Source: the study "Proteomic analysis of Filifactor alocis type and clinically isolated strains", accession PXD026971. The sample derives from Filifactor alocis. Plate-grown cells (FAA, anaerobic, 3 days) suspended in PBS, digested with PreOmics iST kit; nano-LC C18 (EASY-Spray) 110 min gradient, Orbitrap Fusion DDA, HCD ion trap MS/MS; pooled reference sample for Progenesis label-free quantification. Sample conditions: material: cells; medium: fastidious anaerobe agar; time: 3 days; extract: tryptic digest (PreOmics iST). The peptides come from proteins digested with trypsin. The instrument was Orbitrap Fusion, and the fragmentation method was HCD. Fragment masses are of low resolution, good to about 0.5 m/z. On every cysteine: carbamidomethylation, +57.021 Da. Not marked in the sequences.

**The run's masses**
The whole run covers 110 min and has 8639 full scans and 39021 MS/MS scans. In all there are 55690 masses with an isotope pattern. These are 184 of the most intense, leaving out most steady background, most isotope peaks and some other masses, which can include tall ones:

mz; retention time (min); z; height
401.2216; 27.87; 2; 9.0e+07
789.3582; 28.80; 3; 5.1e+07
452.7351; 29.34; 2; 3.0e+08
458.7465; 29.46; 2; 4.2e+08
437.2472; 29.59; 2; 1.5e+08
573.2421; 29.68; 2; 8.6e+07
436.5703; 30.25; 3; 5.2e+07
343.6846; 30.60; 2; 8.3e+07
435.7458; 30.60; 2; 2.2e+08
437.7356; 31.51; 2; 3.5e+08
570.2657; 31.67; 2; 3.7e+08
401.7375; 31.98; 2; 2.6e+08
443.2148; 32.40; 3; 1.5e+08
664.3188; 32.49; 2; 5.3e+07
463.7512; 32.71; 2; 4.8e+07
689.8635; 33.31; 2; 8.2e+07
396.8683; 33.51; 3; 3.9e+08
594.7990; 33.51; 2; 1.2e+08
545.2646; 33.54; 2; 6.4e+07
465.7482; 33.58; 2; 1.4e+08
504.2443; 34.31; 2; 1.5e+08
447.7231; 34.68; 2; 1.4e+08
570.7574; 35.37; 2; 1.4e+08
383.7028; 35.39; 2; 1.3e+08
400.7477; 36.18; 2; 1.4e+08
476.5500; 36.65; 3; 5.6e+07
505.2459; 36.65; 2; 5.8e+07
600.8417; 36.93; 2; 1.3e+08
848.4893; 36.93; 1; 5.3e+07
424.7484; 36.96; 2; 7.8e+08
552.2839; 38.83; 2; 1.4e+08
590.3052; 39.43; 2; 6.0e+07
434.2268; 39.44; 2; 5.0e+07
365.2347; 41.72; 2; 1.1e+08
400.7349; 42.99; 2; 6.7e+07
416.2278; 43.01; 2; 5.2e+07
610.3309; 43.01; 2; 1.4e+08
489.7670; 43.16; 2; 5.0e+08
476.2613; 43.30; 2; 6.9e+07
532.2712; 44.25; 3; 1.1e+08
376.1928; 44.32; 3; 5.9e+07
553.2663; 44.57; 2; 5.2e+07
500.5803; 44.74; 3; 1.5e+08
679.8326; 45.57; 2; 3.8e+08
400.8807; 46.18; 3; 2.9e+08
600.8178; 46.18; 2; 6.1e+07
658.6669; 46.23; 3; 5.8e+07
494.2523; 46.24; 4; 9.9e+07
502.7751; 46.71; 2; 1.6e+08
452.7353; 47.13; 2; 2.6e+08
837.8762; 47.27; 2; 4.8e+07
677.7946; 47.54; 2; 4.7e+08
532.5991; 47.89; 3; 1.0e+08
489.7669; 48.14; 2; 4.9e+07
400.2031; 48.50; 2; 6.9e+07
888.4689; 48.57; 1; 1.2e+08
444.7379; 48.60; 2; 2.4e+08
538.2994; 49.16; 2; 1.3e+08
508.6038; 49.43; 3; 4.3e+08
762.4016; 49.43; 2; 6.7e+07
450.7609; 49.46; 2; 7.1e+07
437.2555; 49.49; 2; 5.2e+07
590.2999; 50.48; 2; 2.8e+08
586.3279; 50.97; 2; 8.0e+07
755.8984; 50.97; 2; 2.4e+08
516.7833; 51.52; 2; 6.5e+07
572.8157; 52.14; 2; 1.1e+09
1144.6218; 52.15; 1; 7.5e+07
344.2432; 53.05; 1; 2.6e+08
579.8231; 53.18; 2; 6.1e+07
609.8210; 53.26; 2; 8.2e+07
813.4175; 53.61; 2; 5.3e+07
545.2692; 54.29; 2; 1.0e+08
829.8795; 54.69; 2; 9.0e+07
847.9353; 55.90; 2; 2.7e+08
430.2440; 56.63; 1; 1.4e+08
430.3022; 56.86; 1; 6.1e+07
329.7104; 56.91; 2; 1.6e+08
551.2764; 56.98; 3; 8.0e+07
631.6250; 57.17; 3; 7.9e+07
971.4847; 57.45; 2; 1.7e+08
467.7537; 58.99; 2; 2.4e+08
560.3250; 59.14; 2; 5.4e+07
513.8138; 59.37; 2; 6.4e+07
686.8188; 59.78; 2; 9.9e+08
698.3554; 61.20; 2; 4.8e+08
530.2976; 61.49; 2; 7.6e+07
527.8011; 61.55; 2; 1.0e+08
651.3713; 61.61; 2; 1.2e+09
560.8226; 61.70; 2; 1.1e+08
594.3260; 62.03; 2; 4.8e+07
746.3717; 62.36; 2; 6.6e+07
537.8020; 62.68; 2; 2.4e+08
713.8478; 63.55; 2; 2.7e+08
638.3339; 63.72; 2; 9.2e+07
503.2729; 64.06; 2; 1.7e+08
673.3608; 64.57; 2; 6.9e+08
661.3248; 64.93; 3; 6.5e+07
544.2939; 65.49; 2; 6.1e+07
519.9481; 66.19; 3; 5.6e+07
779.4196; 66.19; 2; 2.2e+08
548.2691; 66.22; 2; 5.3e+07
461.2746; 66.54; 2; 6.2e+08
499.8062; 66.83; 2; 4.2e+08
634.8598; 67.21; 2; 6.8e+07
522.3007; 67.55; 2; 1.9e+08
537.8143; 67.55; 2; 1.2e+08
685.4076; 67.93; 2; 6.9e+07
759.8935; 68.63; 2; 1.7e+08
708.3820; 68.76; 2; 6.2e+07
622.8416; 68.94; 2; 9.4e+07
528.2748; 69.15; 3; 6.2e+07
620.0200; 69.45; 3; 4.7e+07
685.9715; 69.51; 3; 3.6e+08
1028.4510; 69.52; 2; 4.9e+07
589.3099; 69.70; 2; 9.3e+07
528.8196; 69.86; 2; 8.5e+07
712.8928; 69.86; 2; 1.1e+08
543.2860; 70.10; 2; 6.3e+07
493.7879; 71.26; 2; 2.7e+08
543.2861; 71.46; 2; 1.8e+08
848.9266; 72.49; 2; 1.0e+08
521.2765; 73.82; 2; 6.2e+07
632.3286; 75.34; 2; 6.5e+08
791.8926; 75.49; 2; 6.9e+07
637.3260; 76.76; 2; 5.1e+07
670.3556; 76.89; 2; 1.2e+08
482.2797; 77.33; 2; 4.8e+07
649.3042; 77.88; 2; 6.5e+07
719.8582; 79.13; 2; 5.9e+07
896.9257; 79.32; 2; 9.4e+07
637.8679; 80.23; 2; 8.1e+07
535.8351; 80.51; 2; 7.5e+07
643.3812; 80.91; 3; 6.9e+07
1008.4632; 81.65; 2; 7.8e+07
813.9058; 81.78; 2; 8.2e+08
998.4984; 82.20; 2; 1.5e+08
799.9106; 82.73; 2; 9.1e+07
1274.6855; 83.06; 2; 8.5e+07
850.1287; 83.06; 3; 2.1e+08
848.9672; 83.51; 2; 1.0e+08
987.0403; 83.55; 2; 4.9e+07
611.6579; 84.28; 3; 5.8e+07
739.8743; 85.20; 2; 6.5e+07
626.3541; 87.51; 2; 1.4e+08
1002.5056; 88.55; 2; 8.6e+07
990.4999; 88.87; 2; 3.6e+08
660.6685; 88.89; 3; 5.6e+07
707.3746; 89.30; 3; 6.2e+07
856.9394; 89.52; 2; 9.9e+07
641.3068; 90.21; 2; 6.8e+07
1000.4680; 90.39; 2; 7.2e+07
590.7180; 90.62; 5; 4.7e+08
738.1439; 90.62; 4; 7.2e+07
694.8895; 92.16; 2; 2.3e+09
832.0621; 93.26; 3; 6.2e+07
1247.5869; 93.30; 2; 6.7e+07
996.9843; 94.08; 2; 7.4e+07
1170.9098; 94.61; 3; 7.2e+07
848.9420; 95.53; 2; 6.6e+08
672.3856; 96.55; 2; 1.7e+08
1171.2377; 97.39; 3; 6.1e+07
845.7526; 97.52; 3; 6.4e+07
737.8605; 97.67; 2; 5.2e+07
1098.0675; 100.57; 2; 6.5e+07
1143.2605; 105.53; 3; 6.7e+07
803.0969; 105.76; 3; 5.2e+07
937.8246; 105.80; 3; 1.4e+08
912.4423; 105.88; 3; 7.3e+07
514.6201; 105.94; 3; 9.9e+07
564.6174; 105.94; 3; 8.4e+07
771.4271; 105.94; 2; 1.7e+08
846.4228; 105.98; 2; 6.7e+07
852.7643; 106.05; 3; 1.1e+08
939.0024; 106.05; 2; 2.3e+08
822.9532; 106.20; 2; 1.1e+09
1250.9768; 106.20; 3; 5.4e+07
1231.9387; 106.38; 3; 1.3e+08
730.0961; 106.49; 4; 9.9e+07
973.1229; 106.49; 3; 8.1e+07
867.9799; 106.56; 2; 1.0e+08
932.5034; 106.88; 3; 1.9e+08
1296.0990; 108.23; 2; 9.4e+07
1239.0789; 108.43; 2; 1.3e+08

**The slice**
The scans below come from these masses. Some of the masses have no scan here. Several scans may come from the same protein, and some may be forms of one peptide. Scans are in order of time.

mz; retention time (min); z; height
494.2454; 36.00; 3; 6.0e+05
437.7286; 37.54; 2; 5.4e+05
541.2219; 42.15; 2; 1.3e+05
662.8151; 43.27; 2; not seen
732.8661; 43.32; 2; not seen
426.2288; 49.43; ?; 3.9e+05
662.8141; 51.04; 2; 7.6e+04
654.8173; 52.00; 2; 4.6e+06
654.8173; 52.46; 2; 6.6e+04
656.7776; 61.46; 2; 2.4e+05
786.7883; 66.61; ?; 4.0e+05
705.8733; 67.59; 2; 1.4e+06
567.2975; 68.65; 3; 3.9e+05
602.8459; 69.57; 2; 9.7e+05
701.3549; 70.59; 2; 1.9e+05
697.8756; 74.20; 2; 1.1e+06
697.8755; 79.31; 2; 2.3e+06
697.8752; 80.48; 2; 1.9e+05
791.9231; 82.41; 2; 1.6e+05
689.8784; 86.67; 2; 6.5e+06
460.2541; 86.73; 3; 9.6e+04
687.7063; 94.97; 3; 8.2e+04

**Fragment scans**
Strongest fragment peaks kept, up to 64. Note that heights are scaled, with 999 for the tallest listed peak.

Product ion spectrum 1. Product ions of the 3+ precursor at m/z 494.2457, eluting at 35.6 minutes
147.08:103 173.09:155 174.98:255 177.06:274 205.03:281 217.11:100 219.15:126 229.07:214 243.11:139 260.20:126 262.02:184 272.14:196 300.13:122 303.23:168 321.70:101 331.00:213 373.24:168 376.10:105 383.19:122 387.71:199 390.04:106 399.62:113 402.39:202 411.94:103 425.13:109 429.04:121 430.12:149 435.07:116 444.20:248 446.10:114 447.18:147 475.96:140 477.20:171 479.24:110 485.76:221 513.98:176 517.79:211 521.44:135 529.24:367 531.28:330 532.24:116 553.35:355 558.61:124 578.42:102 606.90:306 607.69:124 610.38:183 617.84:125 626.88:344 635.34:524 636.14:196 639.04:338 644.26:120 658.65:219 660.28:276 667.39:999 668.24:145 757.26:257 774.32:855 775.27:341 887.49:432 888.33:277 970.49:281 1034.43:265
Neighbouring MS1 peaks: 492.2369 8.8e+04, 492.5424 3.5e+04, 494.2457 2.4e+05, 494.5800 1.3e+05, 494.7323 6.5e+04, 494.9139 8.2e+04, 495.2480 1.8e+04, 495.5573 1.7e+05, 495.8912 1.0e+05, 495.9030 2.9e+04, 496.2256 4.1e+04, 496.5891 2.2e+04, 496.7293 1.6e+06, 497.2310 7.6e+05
Rank 1: FGGNAM(ox)INEEVKR (99%)
Source protein: Acetylglutamate kinase (argB, D6GTX9)
Peak identities: 174.98 (y1), 303.23 (y2), 531.28 (y4), 660.28 (y5), 774.32 (y6), 387.71 (y6^2+), 887.49 (y7), 444.20 (y7^2+), 1034.43 (y8), 517.79 (y8^2+), 553.35 (y9^2+), 610.38 (y10^2+), 639.04 (y11^2+), 667.39 (y12^2+), 205.03 (b2), 262.02 (b3), 376.10 (b4), 447.18 (b5), 430.12 (b5-17), 177.06 (a2), 532.24 (y4 iso1), 775.27 (y6 iso1), 888.33 (y7 iso1)

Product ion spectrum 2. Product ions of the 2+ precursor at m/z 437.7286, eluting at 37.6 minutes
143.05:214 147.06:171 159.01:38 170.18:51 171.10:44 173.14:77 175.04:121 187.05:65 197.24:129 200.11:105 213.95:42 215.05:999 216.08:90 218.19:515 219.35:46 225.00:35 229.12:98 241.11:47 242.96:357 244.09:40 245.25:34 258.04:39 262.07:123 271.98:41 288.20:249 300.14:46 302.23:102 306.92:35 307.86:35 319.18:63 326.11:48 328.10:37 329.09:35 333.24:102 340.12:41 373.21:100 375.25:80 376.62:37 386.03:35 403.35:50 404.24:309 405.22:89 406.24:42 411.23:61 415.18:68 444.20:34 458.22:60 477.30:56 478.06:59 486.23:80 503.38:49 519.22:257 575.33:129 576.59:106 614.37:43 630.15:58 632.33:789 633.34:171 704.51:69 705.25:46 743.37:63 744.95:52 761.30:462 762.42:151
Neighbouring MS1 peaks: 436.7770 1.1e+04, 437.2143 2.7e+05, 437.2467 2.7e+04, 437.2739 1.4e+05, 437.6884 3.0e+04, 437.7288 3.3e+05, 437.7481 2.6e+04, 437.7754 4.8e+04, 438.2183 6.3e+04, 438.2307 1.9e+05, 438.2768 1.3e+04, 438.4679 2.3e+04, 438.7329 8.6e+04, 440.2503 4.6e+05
Rank 1: IELDADAK (98%)
Source protein: Uncharacterized protein (HMPREF0389_01502, D6GTR3)
Peak identities: 147.06 (y1), 218.19 (y2), 333.24 (y3), 404.24 (y4), 519.22 (y5), 632.33 (y6), 761.30 (y7), 242.96 (b2), 200.11 (y2-18), 614.37 (y6-18), 743.37 (y7-18), 215.05 (a2), 405.22 (y4 iso1), 633.34 (y6 iso1), 762.42 (y7 iso1)

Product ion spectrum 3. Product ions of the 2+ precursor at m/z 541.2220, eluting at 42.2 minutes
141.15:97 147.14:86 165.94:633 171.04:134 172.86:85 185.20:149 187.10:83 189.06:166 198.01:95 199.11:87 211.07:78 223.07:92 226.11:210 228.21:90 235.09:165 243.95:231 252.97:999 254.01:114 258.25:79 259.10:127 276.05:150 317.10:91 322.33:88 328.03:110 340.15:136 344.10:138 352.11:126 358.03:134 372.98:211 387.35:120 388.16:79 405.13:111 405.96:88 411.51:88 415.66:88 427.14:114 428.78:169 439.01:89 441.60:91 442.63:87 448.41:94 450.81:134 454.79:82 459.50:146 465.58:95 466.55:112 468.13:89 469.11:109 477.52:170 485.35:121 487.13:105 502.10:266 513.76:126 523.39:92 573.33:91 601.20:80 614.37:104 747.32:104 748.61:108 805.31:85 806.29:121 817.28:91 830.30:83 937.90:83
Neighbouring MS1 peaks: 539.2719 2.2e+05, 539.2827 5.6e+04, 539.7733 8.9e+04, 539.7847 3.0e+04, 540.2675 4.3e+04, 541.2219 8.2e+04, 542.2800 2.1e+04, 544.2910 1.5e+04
Rank 1: NEEEVEVSM(ox) (99%)
Source protein: DUF2922 domain-containing protein (HMPREF0389_00770, D6GPZ5)
Peak identities: 165.94 (y1), 252.97 (y2), 352.11 (y3), 243.95 (b2), 372.98 (b3), 502.10 (b4), 601.20 (b5)

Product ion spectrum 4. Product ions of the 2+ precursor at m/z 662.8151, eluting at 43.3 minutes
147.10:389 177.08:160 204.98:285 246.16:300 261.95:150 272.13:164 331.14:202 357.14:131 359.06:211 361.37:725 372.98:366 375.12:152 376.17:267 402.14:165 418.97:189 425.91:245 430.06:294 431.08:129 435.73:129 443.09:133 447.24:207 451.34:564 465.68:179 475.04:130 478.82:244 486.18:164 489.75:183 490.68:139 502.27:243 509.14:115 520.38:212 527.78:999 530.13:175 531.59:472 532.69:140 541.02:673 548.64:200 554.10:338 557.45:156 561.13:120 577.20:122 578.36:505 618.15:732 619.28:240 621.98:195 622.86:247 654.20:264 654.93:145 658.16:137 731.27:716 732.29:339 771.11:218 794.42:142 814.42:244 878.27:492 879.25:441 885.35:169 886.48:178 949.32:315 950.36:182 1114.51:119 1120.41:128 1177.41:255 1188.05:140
Against scan 1, the neutral mass is about 156.10 Da lighter. The peaks in common include that scan's b2, b3 and b4. Moved by the same mass: that scan's y2 to 147.10 (y1 here), y4 to 375.12 (y3 here), y6 to 618.15 (y5 here), y7 to 731.27 (y6 here), y8 to 878.27 (y7 here).
Rank 1: FGGNAM(ox)INEEVK (99%)
Source protein: Acetylglutamate kinase (argB, D6GTX9)
Peak identities: 147.10 (y1), 246.16 (y2), 375.12 (y3), 618.15 (y5), 731.27 (y6), 878.27 (y7), 949.32 (y8), 1120.41 (y10), 1177.41 (y11), 204.98 (b2), 261.95 (b3), 376.17 (b4), 486.18 (y4-18), 359.06 (b4-17), 430.06 (b5-17), 177.08 (a2), 357.14 (y3-18 or y6-18^2+), 619.28 (y5 iso1), 732.29 (y6 iso1)

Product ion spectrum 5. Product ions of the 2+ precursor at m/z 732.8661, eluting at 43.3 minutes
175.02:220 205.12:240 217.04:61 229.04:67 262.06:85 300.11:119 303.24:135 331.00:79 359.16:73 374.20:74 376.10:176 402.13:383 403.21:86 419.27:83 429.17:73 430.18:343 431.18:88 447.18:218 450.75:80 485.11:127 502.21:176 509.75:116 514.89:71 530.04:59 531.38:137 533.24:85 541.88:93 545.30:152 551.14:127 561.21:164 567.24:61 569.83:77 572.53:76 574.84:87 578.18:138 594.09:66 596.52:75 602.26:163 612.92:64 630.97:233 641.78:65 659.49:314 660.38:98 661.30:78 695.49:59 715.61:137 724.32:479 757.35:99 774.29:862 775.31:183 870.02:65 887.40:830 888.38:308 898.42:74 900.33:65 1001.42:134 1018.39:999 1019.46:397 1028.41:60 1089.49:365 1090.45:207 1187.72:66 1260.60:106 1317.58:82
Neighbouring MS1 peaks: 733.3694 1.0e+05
Relative to scan 1, the neutral mass is about 16.00 Da lighter. Shared peaks include that scan's b3, b4, b5, y1, y2, y4, y6 and y7. Moved by the same mass, divided by the ion's charge: scan 1's y8 to 1018.39, y8^2+ to 509.75, y9^2+ to 545.30, y10^2+ to 602.26, y11^2+ to 630.97.
Rank 1: FGGNAMINEEVKR (99%)
Source protein: Acetylglutamate kinase (argB, D6GTX9)
Peak identities: 175.02 (y1), 303.24 (y2), 402.13 (y3), 531.38 (y4), 774.29 (y6), 887.40 (y7), 1018.39 (y8), 509.75 (y8^2+), 1089.49 (y9), 545.30 (y9^2+), 602.26 (y10^2+), 1260.60 (y11), 630.97 (y11^2+), 1317.58 (y12), 659.49 (y12^2+), 205.12 (b2), 262.06 (b3), 376.10 (b4), 447.18 (b5), 578.18 (b6), 757.35 (y6-17), 1001.42 (y8-17), 359.16 (b4-17), 429.17 (b5-18), 430.18 (b5-17), 561.21 (b6-17), 403.21 (y3 iso1), 431.18 (b5-17 iso1), 775.31 (y6 iso1), 888.38 (y7 iso1), 1019.46 (y8 iso1), 1090.45 (y9 iso1)

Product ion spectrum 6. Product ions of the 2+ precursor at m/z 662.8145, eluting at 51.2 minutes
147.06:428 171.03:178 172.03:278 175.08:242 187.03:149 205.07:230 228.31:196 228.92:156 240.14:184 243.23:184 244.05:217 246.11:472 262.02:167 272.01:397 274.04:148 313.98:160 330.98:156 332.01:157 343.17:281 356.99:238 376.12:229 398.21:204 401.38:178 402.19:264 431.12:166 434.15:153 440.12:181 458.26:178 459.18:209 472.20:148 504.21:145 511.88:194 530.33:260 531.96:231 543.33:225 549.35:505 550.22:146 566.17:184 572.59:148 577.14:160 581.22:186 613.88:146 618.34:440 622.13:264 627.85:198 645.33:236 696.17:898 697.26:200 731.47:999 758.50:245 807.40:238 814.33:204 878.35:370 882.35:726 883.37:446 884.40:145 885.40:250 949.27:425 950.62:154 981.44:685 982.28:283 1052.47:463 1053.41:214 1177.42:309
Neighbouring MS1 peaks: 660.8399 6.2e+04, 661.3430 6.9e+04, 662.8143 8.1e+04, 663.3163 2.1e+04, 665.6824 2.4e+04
The same precursor as scan 4, but 8 min later. Shared peaks include scan 4's b4, y1, y2, y5, y6, y7, y8 and y11.
Rank 1: FGGNAM(ox)INEEVK (99%)
Source protein: Acetylglutamate kinase (argB, D6GTX9)
Peak identities: 147.06 (y1), 246.11 (y2), 504.21 (y4), 618.34 (y5), 731.47 (y6), 878.35 (y7), 949.27 (y8), 1177.42 (y11), 205.07 (b2), 262.02 (b3), 376.12 (b4), 187.03 (b2-18), 244.05 (b3-18), 577.14 (b6-17)

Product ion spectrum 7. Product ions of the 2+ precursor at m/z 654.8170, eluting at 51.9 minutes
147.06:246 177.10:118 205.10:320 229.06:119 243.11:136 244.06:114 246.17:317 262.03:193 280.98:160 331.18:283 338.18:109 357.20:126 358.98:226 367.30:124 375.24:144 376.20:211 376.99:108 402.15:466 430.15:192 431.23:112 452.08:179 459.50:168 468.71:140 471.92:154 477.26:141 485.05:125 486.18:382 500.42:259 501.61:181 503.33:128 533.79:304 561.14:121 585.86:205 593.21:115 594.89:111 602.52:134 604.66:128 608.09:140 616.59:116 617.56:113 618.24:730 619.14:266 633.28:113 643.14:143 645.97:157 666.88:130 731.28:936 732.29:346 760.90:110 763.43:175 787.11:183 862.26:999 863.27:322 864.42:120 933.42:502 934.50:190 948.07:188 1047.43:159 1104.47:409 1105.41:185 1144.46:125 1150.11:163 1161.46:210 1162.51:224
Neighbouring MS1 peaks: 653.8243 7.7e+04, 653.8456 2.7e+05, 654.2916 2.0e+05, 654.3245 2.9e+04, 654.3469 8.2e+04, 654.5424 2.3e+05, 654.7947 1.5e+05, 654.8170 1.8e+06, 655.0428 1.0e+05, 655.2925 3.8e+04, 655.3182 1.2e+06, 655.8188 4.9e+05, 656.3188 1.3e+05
Compared with scan 6, this peptide measures about 15.99 Da lighter. Shared peaks include scan 6's b2, b3, b4, y1, y2, y5 and y6. Moved by the same mass: scan 6's y7 to 862.26, y8 to 933.42, y11 to 1161.46.
Rank 1: FGGNAMINEEVK (99%)
Source protein: Acetylglutamate kinase (argB, D6GTX9)
Peak identities: 147.06 (y1), 246.17 (y2), 375.24 (y3), 618.24 (y5), 731.28 (y6), 862.26 (y7), 933.42 (y8), 1047.43 (y9), 1104.47 (y10), 1161.46 (y11), 205.10 (b2), 262.03 (b3), 376.20 (b4), 1162.51 (b11), 229.06 (y2-17), 486.18 (y4-18), 430.15 (b5-17), 561.14 (b6-17), 177.10 (a2), 357.20 (y3-18 or y6-18^2+), 1144.46 (b11-18 or y11-17), 645.97 (p-18^2+), 619.14 (y5 iso1), 732.29 (y6 iso1), 863.27 (y7 iso1), 934.50 (y8 iso1), 1105.41 (y10 iso1)

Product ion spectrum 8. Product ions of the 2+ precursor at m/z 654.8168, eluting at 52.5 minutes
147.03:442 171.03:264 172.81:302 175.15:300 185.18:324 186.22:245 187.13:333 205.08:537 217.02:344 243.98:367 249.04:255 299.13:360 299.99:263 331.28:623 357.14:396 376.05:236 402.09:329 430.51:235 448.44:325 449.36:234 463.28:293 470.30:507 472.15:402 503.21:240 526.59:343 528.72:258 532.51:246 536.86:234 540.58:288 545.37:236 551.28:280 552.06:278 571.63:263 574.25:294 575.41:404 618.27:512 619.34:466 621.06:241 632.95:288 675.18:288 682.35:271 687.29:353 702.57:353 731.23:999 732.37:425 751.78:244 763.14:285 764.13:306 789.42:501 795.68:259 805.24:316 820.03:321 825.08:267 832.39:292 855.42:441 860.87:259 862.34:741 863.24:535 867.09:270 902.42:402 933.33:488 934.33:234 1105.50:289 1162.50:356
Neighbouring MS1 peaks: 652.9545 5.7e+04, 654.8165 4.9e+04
Same precursor as scan 7. Recurring here: scan 7's b2, b4, b11, y1, y5, y6, y7 and y8.
Rank 1: FGGNAMINEEVK (99%)
Source protein: Acetylglutamate kinase (argB, D6GTX9)
Peak identities: 147.03 (y1), 618.27 (y5), 731.23 (y6), 862.34 (y7), 933.33 (y8), 205.08 (b2), 376.05 (b4), 805.24 (b8), 1162.50 (b11), 243.98 (b3-18), 732.37 (y6 iso1)

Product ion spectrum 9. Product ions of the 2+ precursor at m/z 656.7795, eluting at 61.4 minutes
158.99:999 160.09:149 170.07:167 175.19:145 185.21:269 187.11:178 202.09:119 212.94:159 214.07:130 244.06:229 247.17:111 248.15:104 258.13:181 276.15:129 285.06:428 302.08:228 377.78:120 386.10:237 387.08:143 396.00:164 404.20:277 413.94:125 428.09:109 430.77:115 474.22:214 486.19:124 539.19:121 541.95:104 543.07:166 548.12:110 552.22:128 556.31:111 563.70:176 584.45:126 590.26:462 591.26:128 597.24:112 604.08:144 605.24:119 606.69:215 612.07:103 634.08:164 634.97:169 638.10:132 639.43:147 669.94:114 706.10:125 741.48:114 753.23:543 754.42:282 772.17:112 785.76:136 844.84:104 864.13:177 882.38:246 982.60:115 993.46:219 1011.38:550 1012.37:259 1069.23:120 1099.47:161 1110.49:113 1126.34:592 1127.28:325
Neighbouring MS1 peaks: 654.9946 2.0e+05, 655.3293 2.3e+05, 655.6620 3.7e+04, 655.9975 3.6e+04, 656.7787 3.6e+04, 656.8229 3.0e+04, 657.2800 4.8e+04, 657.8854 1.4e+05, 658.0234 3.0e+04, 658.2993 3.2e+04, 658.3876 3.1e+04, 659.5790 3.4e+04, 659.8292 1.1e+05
Rank 1: WDEEYWQEK (99%)
Source protein: Copper amine oxidase domain protein (HMPREF0389_01192, D6GSV5)
Peak identities: 276.15 (y2), 404.20 (y3), 590.26 (y4), 753.23 (y5), 882.38 (y6), 1011.38 (y7), 1126.34 (y8), 563.70 (y8^2+), 302.08 (b2), 258.13 (y2-18), 591.26 (y4 iso1), 754.42 (y5 iso1), 1012.37 (y7 iso1), 1127.28 (y8 iso1)

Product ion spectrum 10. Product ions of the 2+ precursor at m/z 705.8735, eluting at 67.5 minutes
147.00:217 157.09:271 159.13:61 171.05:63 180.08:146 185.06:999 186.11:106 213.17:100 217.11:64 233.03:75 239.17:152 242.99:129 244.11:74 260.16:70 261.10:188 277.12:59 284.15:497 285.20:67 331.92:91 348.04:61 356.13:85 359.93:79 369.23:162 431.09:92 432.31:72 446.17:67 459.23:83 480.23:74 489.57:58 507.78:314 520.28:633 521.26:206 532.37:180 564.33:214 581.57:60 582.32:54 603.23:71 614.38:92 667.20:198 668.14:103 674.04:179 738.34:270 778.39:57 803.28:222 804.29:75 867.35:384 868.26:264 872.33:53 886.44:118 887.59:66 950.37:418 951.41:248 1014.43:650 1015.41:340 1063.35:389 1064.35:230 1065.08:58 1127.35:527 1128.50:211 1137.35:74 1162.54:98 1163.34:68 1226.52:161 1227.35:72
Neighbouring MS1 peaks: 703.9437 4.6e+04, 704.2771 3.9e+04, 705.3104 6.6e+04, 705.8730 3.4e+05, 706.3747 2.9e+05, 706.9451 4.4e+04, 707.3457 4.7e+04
Rank 1: IAVLM(ox)EAM(ox)PYIK (99%)
Source protein: Acetylglutamate kinase (argB, D6GTX9)
Peak identities: 147.00 (y1), 260.16 (y2), 520.28 (y4), 667.20 (y5), 738.34 (y6), 867.35 (y7), 1014.43 (y8), 507.78 (y8^2+), 1127.35 (y9), 564.33 (y9^2+), 1226.52 (y10), 185.06 (b2), 284.15 (b3), 157.09 (a2), 369.23 (a4), 521.26 (y4 iso1), 668.14 (y5 iso1), 868.26 (y7 iso1), 1015.41 (y8 iso1), 1128.50 (y9 iso1), 1227.35 (y10 iso1)

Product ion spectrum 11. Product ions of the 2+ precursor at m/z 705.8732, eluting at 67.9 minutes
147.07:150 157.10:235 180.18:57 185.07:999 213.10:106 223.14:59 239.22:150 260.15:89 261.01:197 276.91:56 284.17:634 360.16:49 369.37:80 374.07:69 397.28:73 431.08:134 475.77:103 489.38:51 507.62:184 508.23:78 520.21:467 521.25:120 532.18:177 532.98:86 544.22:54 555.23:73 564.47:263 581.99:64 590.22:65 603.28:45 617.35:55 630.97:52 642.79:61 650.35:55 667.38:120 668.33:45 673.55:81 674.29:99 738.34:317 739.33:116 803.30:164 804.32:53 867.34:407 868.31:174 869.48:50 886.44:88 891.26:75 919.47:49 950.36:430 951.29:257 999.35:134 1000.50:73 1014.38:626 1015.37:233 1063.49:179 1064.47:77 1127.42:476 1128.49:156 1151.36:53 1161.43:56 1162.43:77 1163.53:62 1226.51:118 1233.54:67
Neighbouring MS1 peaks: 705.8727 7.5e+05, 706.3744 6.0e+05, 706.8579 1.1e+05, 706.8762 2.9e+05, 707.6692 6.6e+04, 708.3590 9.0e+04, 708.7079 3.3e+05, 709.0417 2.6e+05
Same precursor as scan 10 and at about the same time. Shared peaks include that scan's y5, y6, y7, y8, y8^2+, y9, y9^2+ and y10.
Rank 1: IAVLM(ox)EAM(ox)PYIK (99%)
Source protein: Acetylglutamate kinase (argB, D6GTX9)
Peak identities: 147.07 (y1), 260.15 (y2), 520.21 (y4), 667.38 (y5), 738.34 (y6), 867.34 (y7), 1014.38 (y8), 507.62 (y8^2+), 1127.42 (y9), 564.47 (y9^2+), 1226.51 (y10), 185.07 (b2), 284.17 (b3), 397.28 (b4), 544.22 (b5), 891.26 (b8), 1151.36 (b10), 650.35 (y5-17), 555.23 (y9-18^2+), 157.10 (a2), 369.37 (a4), 521.25 (y4 iso1), 668.33 (y5 iso1), 739.33 (y6 iso1), 868.31 (y7 iso1), 1015.37 (y8 iso1), 1128.49 (y9 iso1)

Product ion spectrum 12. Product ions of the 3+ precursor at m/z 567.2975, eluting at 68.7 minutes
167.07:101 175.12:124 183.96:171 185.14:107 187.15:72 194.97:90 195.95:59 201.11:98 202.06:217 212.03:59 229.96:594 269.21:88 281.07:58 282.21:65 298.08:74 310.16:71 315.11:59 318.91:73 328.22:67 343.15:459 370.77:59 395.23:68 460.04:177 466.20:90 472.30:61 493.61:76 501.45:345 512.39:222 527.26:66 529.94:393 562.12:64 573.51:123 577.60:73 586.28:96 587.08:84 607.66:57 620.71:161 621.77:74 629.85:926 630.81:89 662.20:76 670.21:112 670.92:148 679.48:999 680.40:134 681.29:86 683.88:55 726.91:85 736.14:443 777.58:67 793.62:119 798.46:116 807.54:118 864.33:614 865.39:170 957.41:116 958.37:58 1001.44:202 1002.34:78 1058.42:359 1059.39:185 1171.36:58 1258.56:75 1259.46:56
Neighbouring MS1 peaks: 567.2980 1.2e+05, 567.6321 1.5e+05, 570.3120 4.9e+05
Rank 1: NDIVSIGHGSFLGVER (99%)
Source protein: Uncharacterized protein (HMPREF0389_01502, D6GTR3)
Peak identities: 175.12 (y1), 460.04 (y4), 573.51 (y5), 807.54 (y7), 864.33 (y8), 1001.44 (y9), 501.45 (y9^2+), 1058.42 (y10), 529.94 (y10^2+), 1171.36 (y11), 586.28 (y11^2+), 1258.56 (y12), 629.85 (y12^2+), 679.48 (y13^2+), 736.14 (y14^2+), 793.62 (y15^2+), 229.96 (b2), 343.15 (b3), 726.91 (y14-18^2+), 212.03 (b2-18), 315.11 (a3), 202.06 (a2 or y3^2+), 620.71 (b12^2+ or y12-18^2+), 865.39 (y8 iso1), 1002.34 (y9 iso1), 1059.39 (y10 iso1), 1259.46 (y12 iso1)

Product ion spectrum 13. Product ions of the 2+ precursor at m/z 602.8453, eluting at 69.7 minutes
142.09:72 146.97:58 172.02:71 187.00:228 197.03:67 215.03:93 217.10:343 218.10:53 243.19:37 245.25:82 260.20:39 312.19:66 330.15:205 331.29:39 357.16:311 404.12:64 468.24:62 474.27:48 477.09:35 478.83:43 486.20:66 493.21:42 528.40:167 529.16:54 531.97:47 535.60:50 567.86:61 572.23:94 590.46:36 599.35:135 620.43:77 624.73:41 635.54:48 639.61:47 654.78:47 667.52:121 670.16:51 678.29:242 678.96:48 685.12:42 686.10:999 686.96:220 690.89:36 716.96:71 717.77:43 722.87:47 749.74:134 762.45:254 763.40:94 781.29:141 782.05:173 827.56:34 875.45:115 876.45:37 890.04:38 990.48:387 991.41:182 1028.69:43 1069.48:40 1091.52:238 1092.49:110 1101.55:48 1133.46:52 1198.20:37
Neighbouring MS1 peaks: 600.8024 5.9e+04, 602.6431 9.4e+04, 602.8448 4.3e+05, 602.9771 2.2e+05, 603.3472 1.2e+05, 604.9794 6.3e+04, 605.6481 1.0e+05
Rank 1: ITDLYIEPIK (99%)
Source protein: Uncharacterized protein (HMPREF0389_01502, D6GTR3)
Peak identities: 146.97 (y1), 260.20 (y2), 357.16 (y3), 486.20 (y4), 599.35 (y5), 762.45 (y6), 875.45 (y7), 990.48 (y8), 1091.52 (y9), 215.03 (b2), 330.15 (b3), 243.19 (y2-17), 468.24 (y4-18), 197.03 (b2-18), 312.19 (b3-18), 187.00 (a2), 763.40 (y6 iso1), 876.45 (y7 iso1), 991.41 (y8 iso1), 1092.49 (y9 iso1)

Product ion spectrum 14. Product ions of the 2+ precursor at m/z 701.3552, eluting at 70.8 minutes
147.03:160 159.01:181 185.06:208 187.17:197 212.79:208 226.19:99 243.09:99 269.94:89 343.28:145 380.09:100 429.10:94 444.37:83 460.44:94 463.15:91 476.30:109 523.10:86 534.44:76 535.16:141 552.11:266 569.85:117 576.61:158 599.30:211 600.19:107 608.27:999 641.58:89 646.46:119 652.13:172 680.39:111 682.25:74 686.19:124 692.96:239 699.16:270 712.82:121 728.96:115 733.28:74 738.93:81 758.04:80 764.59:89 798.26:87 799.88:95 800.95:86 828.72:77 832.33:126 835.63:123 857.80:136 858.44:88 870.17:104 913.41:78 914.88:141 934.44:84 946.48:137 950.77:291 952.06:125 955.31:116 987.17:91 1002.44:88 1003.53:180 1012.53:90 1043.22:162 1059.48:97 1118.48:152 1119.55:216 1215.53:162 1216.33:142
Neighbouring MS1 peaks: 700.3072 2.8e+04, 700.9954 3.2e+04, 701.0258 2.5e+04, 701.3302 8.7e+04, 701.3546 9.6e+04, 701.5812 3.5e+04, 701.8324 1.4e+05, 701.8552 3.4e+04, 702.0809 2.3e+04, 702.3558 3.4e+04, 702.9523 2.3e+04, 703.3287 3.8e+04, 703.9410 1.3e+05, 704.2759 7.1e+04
Rank 1: VSPDGNWGILTDK (99%)
Source protein: Copper amine oxidase domain protein (HMPREF0389_01192, D6GSV5)
Peak identities: 147.03 (y1), 476.30 (y4), 832.33 (y7), 946.48 (y8), 1003.53 (y9), 1118.48 (y10), 1215.53 (y11), 608.27 (y11^2+), 187.17 (b2), 552.11 (b6-18), 1216.33 (y11 iso1)

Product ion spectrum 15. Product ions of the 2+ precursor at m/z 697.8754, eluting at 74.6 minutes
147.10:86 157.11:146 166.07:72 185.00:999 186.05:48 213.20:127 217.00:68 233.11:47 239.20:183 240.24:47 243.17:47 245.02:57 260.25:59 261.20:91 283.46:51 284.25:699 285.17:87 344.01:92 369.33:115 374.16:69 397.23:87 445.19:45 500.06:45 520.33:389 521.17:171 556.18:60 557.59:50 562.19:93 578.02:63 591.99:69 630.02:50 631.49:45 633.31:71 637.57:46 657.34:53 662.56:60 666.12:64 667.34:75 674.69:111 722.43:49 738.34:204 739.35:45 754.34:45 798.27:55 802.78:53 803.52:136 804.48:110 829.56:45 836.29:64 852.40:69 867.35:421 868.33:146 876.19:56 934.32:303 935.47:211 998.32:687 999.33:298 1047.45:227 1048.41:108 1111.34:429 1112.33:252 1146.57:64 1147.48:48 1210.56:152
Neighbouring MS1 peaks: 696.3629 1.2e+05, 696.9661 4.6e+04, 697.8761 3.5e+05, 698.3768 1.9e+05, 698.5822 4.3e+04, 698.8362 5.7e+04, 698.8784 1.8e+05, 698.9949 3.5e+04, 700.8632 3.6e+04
Relative to scan 11, this peptide measures about 16.00 Da lighter. Shared peaks include that scan's b3, b4, y1, y2, y4, y5, y6 and y7. Shifted by that mass, divided by the ion's charge: that scan's y8 to 998.32, y9 to 1111.34, y9^2+ to 556.18, y10 to 1210.56.
Rank 1: IAVLMEAM(ox)PYIK (99%)
Source protein: Acetylglutamate kinase (argB, D6GTX9)
Peak identities: 147.10 (y1), 260.25 (y2), 520.33 (y4), 667.34 (y5), 738.34 (y6), 867.35 (y7), 998.32 (y8), 1111.34 (y9), 556.18 (y9^2+), 1210.56 (y10), 185.00 (b2), 284.25 (b3), 397.23 (b4), 657.34 (b6), 243.17 (y2-17), 157.11 (a2), 369.33 (a4), 521.17 (y4 iso1), 739.35 (y6 iso1), 868.33 (y7 iso1), 999.33 (y8 iso1), 1112.33 (y9 iso1)

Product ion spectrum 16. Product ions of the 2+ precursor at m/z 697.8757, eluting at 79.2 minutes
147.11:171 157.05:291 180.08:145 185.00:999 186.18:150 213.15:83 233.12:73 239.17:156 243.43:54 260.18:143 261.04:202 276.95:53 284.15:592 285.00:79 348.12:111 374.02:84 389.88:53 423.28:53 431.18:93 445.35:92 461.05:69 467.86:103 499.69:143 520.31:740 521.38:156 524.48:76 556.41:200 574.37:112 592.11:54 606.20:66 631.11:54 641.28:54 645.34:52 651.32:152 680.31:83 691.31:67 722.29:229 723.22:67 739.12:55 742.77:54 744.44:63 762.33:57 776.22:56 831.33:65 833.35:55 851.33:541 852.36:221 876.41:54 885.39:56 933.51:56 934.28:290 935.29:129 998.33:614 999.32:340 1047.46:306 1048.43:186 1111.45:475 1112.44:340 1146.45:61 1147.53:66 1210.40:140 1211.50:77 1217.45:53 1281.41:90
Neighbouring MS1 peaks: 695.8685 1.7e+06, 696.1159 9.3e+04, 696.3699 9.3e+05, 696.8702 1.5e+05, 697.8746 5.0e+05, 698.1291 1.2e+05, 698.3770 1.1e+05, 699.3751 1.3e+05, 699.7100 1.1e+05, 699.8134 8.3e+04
Same precursor as scan 15, but 5 min later. A modification may sit on another residue here, which would move the fragments between the two sites. Shared peaks include that scan's b3, y1, y2, y4, y8, y9, y9^2+ and y10.
Rank 1: IAVLM(ox)EAMPYIK (99%)
Source protein: Acetylglutamate kinase (argB, D6GTX9)
Peak identities: 147.11 (y1), 260.18 (y2), 423.28 (y3), 520.31 (y4), 651.32 (y5), 722.29 (y6), 851.33 (y7), 998.33 (y8), 499.69 (y8^2+), 1111.45 (y9), 556.41 (y9^2+), 1210.40 (y10), 1281.41 (y11), 641.28 (y11^2+), 185.00 (b2), 284.15 (b3), 744.44 (b7), 833.35 (y7-18), 157.05 (a2), 645.34 (a6), 521.38 (y4 iso1), 723.22 (y6 iso1), 852.36 (y7 iso1), 999.32 (y8 iso1), 1112.44 (y9 iso1), 1211.50 (y10 iso1)

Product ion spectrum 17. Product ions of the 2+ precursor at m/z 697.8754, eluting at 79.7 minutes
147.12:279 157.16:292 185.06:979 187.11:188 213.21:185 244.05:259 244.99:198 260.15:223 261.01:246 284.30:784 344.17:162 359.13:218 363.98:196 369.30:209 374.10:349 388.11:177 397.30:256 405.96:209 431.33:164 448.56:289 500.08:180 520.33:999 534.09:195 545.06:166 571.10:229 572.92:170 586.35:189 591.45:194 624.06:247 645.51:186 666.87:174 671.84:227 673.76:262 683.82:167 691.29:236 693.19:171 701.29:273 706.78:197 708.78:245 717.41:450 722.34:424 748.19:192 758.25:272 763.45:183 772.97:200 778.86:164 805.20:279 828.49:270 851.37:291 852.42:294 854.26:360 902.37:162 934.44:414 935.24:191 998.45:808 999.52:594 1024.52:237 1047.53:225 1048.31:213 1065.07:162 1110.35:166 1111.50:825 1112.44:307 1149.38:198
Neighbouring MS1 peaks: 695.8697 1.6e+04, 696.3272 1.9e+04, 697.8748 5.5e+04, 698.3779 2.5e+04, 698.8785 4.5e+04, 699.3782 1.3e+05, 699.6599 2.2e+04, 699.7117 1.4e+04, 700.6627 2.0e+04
The same precursor as scan 15, but 5 min later. A modification may sit on another residue here, which would move the fragments between the two sites. Recurring here: scan 15's b2, b3, b4, y1, y2, y4, y8 and y9.
Rank 1: IAVLM(ox)EAMPYIK (95%)
Source protein: Acetylglutamate kinase (argB, D6GTX9)
Peak identities: 147.12 (y1), 260.15 (y2), 520.33 (y4), 722.34 (y6), 851.37 (y7), 998.45 (y8), 1111.50 (y9), 185.06 (b2), 284.30 (b3), 397.30 (b4), 157.16 (a2), 369.30 (a4), 999.52 (y8 iso1), 1112.44 (y9 iso1)

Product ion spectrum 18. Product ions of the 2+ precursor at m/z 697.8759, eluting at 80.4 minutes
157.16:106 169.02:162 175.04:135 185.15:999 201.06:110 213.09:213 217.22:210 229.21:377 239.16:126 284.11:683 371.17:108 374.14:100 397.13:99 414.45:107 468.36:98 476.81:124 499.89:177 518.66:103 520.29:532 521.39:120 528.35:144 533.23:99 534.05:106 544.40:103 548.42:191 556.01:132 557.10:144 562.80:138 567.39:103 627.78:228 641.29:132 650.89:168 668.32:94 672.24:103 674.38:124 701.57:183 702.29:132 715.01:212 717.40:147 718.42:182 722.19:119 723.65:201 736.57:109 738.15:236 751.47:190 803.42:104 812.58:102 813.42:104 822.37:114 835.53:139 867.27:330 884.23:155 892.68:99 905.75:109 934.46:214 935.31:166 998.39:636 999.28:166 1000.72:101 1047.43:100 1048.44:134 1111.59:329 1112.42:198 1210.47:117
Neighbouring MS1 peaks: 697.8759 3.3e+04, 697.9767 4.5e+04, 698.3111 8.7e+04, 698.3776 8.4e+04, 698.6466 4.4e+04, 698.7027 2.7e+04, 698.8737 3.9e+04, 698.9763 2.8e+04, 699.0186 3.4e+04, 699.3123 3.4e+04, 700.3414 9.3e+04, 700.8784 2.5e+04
Same precursor as scan 16. A modification may sit on another residue here, which would move the fragments between the two sites. Recurring here: scan 16's b2, b3, y4, y8, y8^2+, y9, y10 and y11^2+.
Rank 1: IAVLMEAM(ox)PYIK (65%); alternatively IAVLM(ox)EAMPYIK (35%)
The fragments leave the site open.
Source protein: Acetylglutamate kinase (argB, D6GTX9)
Peak identities for the leading candidate: 520.29 (y4), 738.15 (y6), 867.27 (y7), 998.39 (y8), 499.89 (y8^2+), 1111.59 (y9), 1210.47 (y10), 641.29 (y11^2+), 185.15 (b2), 284.11 (b3), 397.13 (b4), 528.35 (b5), 157.16 (a2), 521.39 (y4 iso1), 999.28 (y8 iso1), 1112.42 (y9 iso1)

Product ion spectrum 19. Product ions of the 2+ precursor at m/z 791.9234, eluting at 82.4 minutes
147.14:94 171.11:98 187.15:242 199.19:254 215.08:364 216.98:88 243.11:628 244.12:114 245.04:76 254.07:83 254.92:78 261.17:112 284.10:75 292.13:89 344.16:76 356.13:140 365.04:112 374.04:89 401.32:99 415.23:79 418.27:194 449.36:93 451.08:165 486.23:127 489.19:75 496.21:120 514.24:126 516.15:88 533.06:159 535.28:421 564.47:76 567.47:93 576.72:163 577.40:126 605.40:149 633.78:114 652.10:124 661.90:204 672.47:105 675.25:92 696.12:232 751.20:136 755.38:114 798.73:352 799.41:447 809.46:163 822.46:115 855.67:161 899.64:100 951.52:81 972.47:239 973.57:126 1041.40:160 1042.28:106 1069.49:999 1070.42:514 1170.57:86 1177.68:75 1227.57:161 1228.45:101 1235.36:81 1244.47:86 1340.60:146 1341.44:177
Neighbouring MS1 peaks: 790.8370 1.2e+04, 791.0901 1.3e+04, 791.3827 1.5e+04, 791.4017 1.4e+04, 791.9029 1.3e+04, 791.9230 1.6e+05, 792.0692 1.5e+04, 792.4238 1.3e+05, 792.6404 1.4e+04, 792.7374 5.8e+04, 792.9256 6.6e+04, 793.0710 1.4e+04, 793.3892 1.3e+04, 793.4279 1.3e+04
Rank 1: LELGTPYLYDVATK (99%)
Source protein: Copper amine oxidase domain protein (HMPREF0389_01192, D6GSV5)
Peak identities: 147.14 (y1), 418.27 (y4), 809.46 (y7), 972.47 (y8), 1069.49 (y9), 535.28 (y9^2+), 1170.57 (y10), 1227.57 (y11), 1340.60 (y12), 243.11 (b2), 356.13 (b3), 514.24 (b5), 496.21 (b5-18), 215.08 (a2), 486.23 (a5), 973.57 (y8 iso1), 1070.42 (y9 iso1), 1228.45 (y11 iso1)

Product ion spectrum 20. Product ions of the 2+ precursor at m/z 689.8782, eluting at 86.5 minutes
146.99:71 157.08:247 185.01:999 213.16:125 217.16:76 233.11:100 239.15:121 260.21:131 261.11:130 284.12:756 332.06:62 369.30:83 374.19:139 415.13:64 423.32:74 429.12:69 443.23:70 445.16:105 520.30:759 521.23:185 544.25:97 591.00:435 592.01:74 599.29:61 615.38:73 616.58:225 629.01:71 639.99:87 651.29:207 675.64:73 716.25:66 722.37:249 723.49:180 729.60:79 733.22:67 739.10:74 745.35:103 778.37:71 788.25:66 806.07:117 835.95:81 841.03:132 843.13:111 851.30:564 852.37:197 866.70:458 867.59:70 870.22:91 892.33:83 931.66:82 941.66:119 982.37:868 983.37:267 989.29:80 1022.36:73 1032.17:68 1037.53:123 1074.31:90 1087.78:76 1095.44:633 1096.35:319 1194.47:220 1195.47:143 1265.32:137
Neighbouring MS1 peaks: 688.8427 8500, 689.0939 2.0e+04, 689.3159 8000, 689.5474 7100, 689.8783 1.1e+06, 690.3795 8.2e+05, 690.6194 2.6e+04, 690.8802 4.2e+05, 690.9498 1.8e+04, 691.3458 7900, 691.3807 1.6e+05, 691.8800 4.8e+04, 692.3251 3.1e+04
Relative to scan 15, the neutral mass is about 15.99 Da lighter. Shared peaks include that scan's b2, b3, y1, y2 and y4. Moved by the same mass: scan 15's y5 to 651.29, y6 to 722.37, y7 to 851.30, y8 to 982.37, y9 to 1095.44.
Rank 1: IAVLMEAMPYIK (99%)
Source protein: Acetylglutamate kinase (argB, D6GTX9)
Peak identities: 146.99 (y1), 260.21 (y2), 423.32 (y3), 520.30 (y4), 651.29 (y5), 722.37 (y6), 851.30 (y7), 982.37 (y8), 1095.44 (y9), 1194.47 (y10), 185.01 (b2), 284.12 (b3), 157.08 (a2), 521.23 (y4 iso1), 852.37 (y7 iso1), 983.37 (y8 iso1), 1096.35 (y9 iso1), 1195.47 (y10 iso1)

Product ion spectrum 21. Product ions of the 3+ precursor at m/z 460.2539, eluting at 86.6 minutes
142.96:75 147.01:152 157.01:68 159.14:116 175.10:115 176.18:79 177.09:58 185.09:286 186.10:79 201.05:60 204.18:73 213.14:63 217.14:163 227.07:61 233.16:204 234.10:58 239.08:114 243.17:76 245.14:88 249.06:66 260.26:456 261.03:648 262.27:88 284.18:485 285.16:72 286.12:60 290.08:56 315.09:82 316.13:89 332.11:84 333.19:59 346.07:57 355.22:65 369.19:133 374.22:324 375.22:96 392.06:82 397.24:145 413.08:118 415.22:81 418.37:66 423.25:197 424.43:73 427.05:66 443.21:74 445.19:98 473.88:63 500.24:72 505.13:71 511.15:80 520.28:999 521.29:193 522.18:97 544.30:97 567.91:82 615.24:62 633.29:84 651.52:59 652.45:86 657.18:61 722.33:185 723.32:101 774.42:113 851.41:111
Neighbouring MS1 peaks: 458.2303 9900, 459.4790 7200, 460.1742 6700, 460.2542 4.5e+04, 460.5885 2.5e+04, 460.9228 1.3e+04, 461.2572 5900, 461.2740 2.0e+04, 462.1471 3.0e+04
Same neutral mass as scan 20, at another charge and at about the same time. Recurring here: that scan's b2, b3, y1, y2, y3, y4, y6 and y7.
Rank 1: IAVLMEAMPYIK (99%)
Source protein: Acetylglutamate kinase (argB, D6GTX9)
Peak identities: 147.01 (y1), 260.26 (y2), 423.25 (y3), 520.28 (y4), 261.03 (y4^2+), 722.33 (y6), 851.41 (y7), 185.09 (b2), 284.18 (b3), 397.24 (b4), 243.17 (y2-17), 157.01 (a2), 633.29 (y11^2+ or y5-18), 424.43 (y3 iso1), 521.29 (y4 iso1), 723.32 (y6 iso1)

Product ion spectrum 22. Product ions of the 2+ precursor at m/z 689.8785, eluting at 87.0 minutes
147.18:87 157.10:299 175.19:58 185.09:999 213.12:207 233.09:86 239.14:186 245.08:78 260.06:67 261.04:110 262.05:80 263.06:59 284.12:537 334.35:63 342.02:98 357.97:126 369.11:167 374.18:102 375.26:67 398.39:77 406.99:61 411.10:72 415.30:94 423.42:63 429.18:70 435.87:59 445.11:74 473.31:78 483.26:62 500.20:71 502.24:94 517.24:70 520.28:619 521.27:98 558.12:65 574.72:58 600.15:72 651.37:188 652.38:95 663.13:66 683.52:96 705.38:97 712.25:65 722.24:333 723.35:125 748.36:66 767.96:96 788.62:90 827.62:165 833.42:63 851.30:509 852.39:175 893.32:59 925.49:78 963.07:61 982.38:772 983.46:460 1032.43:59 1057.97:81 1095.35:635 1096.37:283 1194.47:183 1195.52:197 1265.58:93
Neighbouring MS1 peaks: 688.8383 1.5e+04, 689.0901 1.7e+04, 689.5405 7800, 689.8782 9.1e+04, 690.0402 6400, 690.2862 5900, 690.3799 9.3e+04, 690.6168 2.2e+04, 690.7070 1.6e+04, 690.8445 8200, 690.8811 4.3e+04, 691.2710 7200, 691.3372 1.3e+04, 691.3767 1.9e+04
The same precursor as scan 20 and at about the same time. The peaks in common include scan 20's y2, y4, y5, y6, y7, y8, y9 and y10.
Rank 1: IAVLMEAMPYIK (99%)
Source protein: Acetylglutamate kinase (argB, D6GTX9)
Peak identities: 147.18 (y1), 260.06 (y2), 520.28 (y4), 651.37 (y5), 722.24 (y6), 851.30 (y7), 982.38 (y8), 1095.35 (y9), 1194.47 (y10), 1265.58 (y11), 185.09 (b2), 284.12 (b3), 502.24 (y4-18), 705.38 (y6-17), 833.42 (y7-18), 157.10 (a2), 369.11 (a4), 500.20 (a5), 521.27 (y4 iso1), 652.38 (y5 iso1), 723.35 (y6 iso1), 852.39 (y7 iso1), 983.46 (y8 iso1), 1096.37 (y9 iso1)

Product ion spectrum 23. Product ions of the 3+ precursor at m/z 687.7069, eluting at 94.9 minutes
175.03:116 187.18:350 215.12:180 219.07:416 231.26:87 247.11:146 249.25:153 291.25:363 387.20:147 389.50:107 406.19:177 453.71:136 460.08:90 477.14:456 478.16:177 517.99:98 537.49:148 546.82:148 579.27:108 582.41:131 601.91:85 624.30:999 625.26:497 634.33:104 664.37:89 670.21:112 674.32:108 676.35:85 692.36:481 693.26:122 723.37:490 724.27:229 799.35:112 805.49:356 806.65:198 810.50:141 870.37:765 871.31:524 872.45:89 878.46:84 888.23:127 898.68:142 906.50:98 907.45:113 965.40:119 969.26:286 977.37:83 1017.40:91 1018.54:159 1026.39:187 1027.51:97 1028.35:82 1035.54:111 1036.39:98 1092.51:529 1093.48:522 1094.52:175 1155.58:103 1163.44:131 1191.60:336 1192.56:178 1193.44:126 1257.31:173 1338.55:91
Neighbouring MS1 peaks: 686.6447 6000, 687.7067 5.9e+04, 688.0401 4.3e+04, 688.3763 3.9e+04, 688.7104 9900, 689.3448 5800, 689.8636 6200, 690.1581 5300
Rank 1: TLVQHILTEGVFVFADGSK (99%)
Source protein: DUF2922 domain-containing protein (HMPREF0389_00770, D6GPZ5)
Peak identities: 291.25 (y3), 406.19 (y4), 477.14 (y5), 624.30 (y6), 723.37 (y7), 870.37 (y8), 1026.39 (y10), 1155.58 (y11), 810.50 (y15^2+), 215.12 (b2), 579.27 (b5), 692.36 (b6), 805.49 (b7), 906.50 (b8), 453.71 (b8^2+), 1035.54 (b9), 1092.51 (b10), 546.82 (b10^2+), 1191.60 (b11), 1338.55 (b12), 676.35 (y13-18^2+), 674.32 (b6-18), 1018.54 (b9-17), 187.18 (a2), 664.37 (a6), 878.46 (a8), 478.16 (y5 iso1), 625.26 (y6 iso1), 693.26 (b6 iso1), 724.27 (y7 iso1), 806.65 (b7 iso1), 871.31 (y8 iso1), 1027.51 (y10 iso1), 1192.56 (b11 iso1)

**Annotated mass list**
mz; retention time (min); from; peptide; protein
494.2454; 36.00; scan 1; FGGNAM(ox)INEEVKR; argB
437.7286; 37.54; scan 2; IELDADAK; Uncharacterized protein (D6GTR3)
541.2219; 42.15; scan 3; NEEEVEVSM(ox); DUF2922 domain-containing protein (D6GPZ5)
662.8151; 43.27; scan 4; FGGNAM(ox)INEEVK; argB
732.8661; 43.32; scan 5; FGGNAMINEEVKR; argB
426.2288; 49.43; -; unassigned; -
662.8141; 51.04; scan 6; FGGNAM(ox)INEEVK; argB
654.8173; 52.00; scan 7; FGGNAMINEEVK; argB
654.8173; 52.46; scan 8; FGGNAMINEEVK; argB
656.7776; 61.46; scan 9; WDEEYWQEK; Copper amine oxidase domain protein (D6GSV5)
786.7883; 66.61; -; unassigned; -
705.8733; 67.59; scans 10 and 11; IAVLM(ox)EAM(ox)PYIK; argB
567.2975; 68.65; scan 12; NDIVSIGHGSFLGVER; Uncharacterized protein (D6GTR3)
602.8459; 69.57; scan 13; ITDLYIEPIK; Uncharacterized protein (D6GTR3)
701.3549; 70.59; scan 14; VSPDGNWGILTDK; Copper amine oxidase domain protein (D6GSV5)
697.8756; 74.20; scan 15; IAVLMEAM(ox)PYIK; argB
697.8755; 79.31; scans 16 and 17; IAVLM(ox)EAMPYIK; argB
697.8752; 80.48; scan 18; IAVLMEAM(ox)PYIK (site uncertain); argB
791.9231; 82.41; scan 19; LELGTPYLYDVATK; Copper amine oxidase domain protein (D6GSV5)
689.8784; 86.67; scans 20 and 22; IAVLMEAMPYIK; argB
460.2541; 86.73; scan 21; IAVLMEAMPYIK; argB
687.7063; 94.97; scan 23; TLVQHILTEGVFVFADGSK; DUF2922 domain-containing protein (D6GPZ5)

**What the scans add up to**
- Scans 1, 4, 5, 6, 7, 8, 10, 11, 15, 16, 17, 18, 20, 21 and 22: 3 peptides of Acetylglutamate kinase (argB, D6GTX9). These scans cover residues 8-19 and 30-42 of its 293 residues.
- Scans 2, 12 and 13: 3 peptides of Uncharacterized protein (HMPREF0389_01502, D6GTR3). These scans cover residues 4-11, 19-28 and 72-87 of its 97 residues.
- Scans 3 and 23: 2 peptides of DUF2922 domain-containing protein (HMPREF0389_00770, D6GPZ5). These scans cover residues 35-53 and 66-74 of its 74 residues.
- Scans 9, 14 and 19: 3 peptides of Copper amine oxidase domain protein (HMPREF0389_01192, D6GSV5). These scans cover residues 167-179, 280-293 and 306-314 of its 322 residues.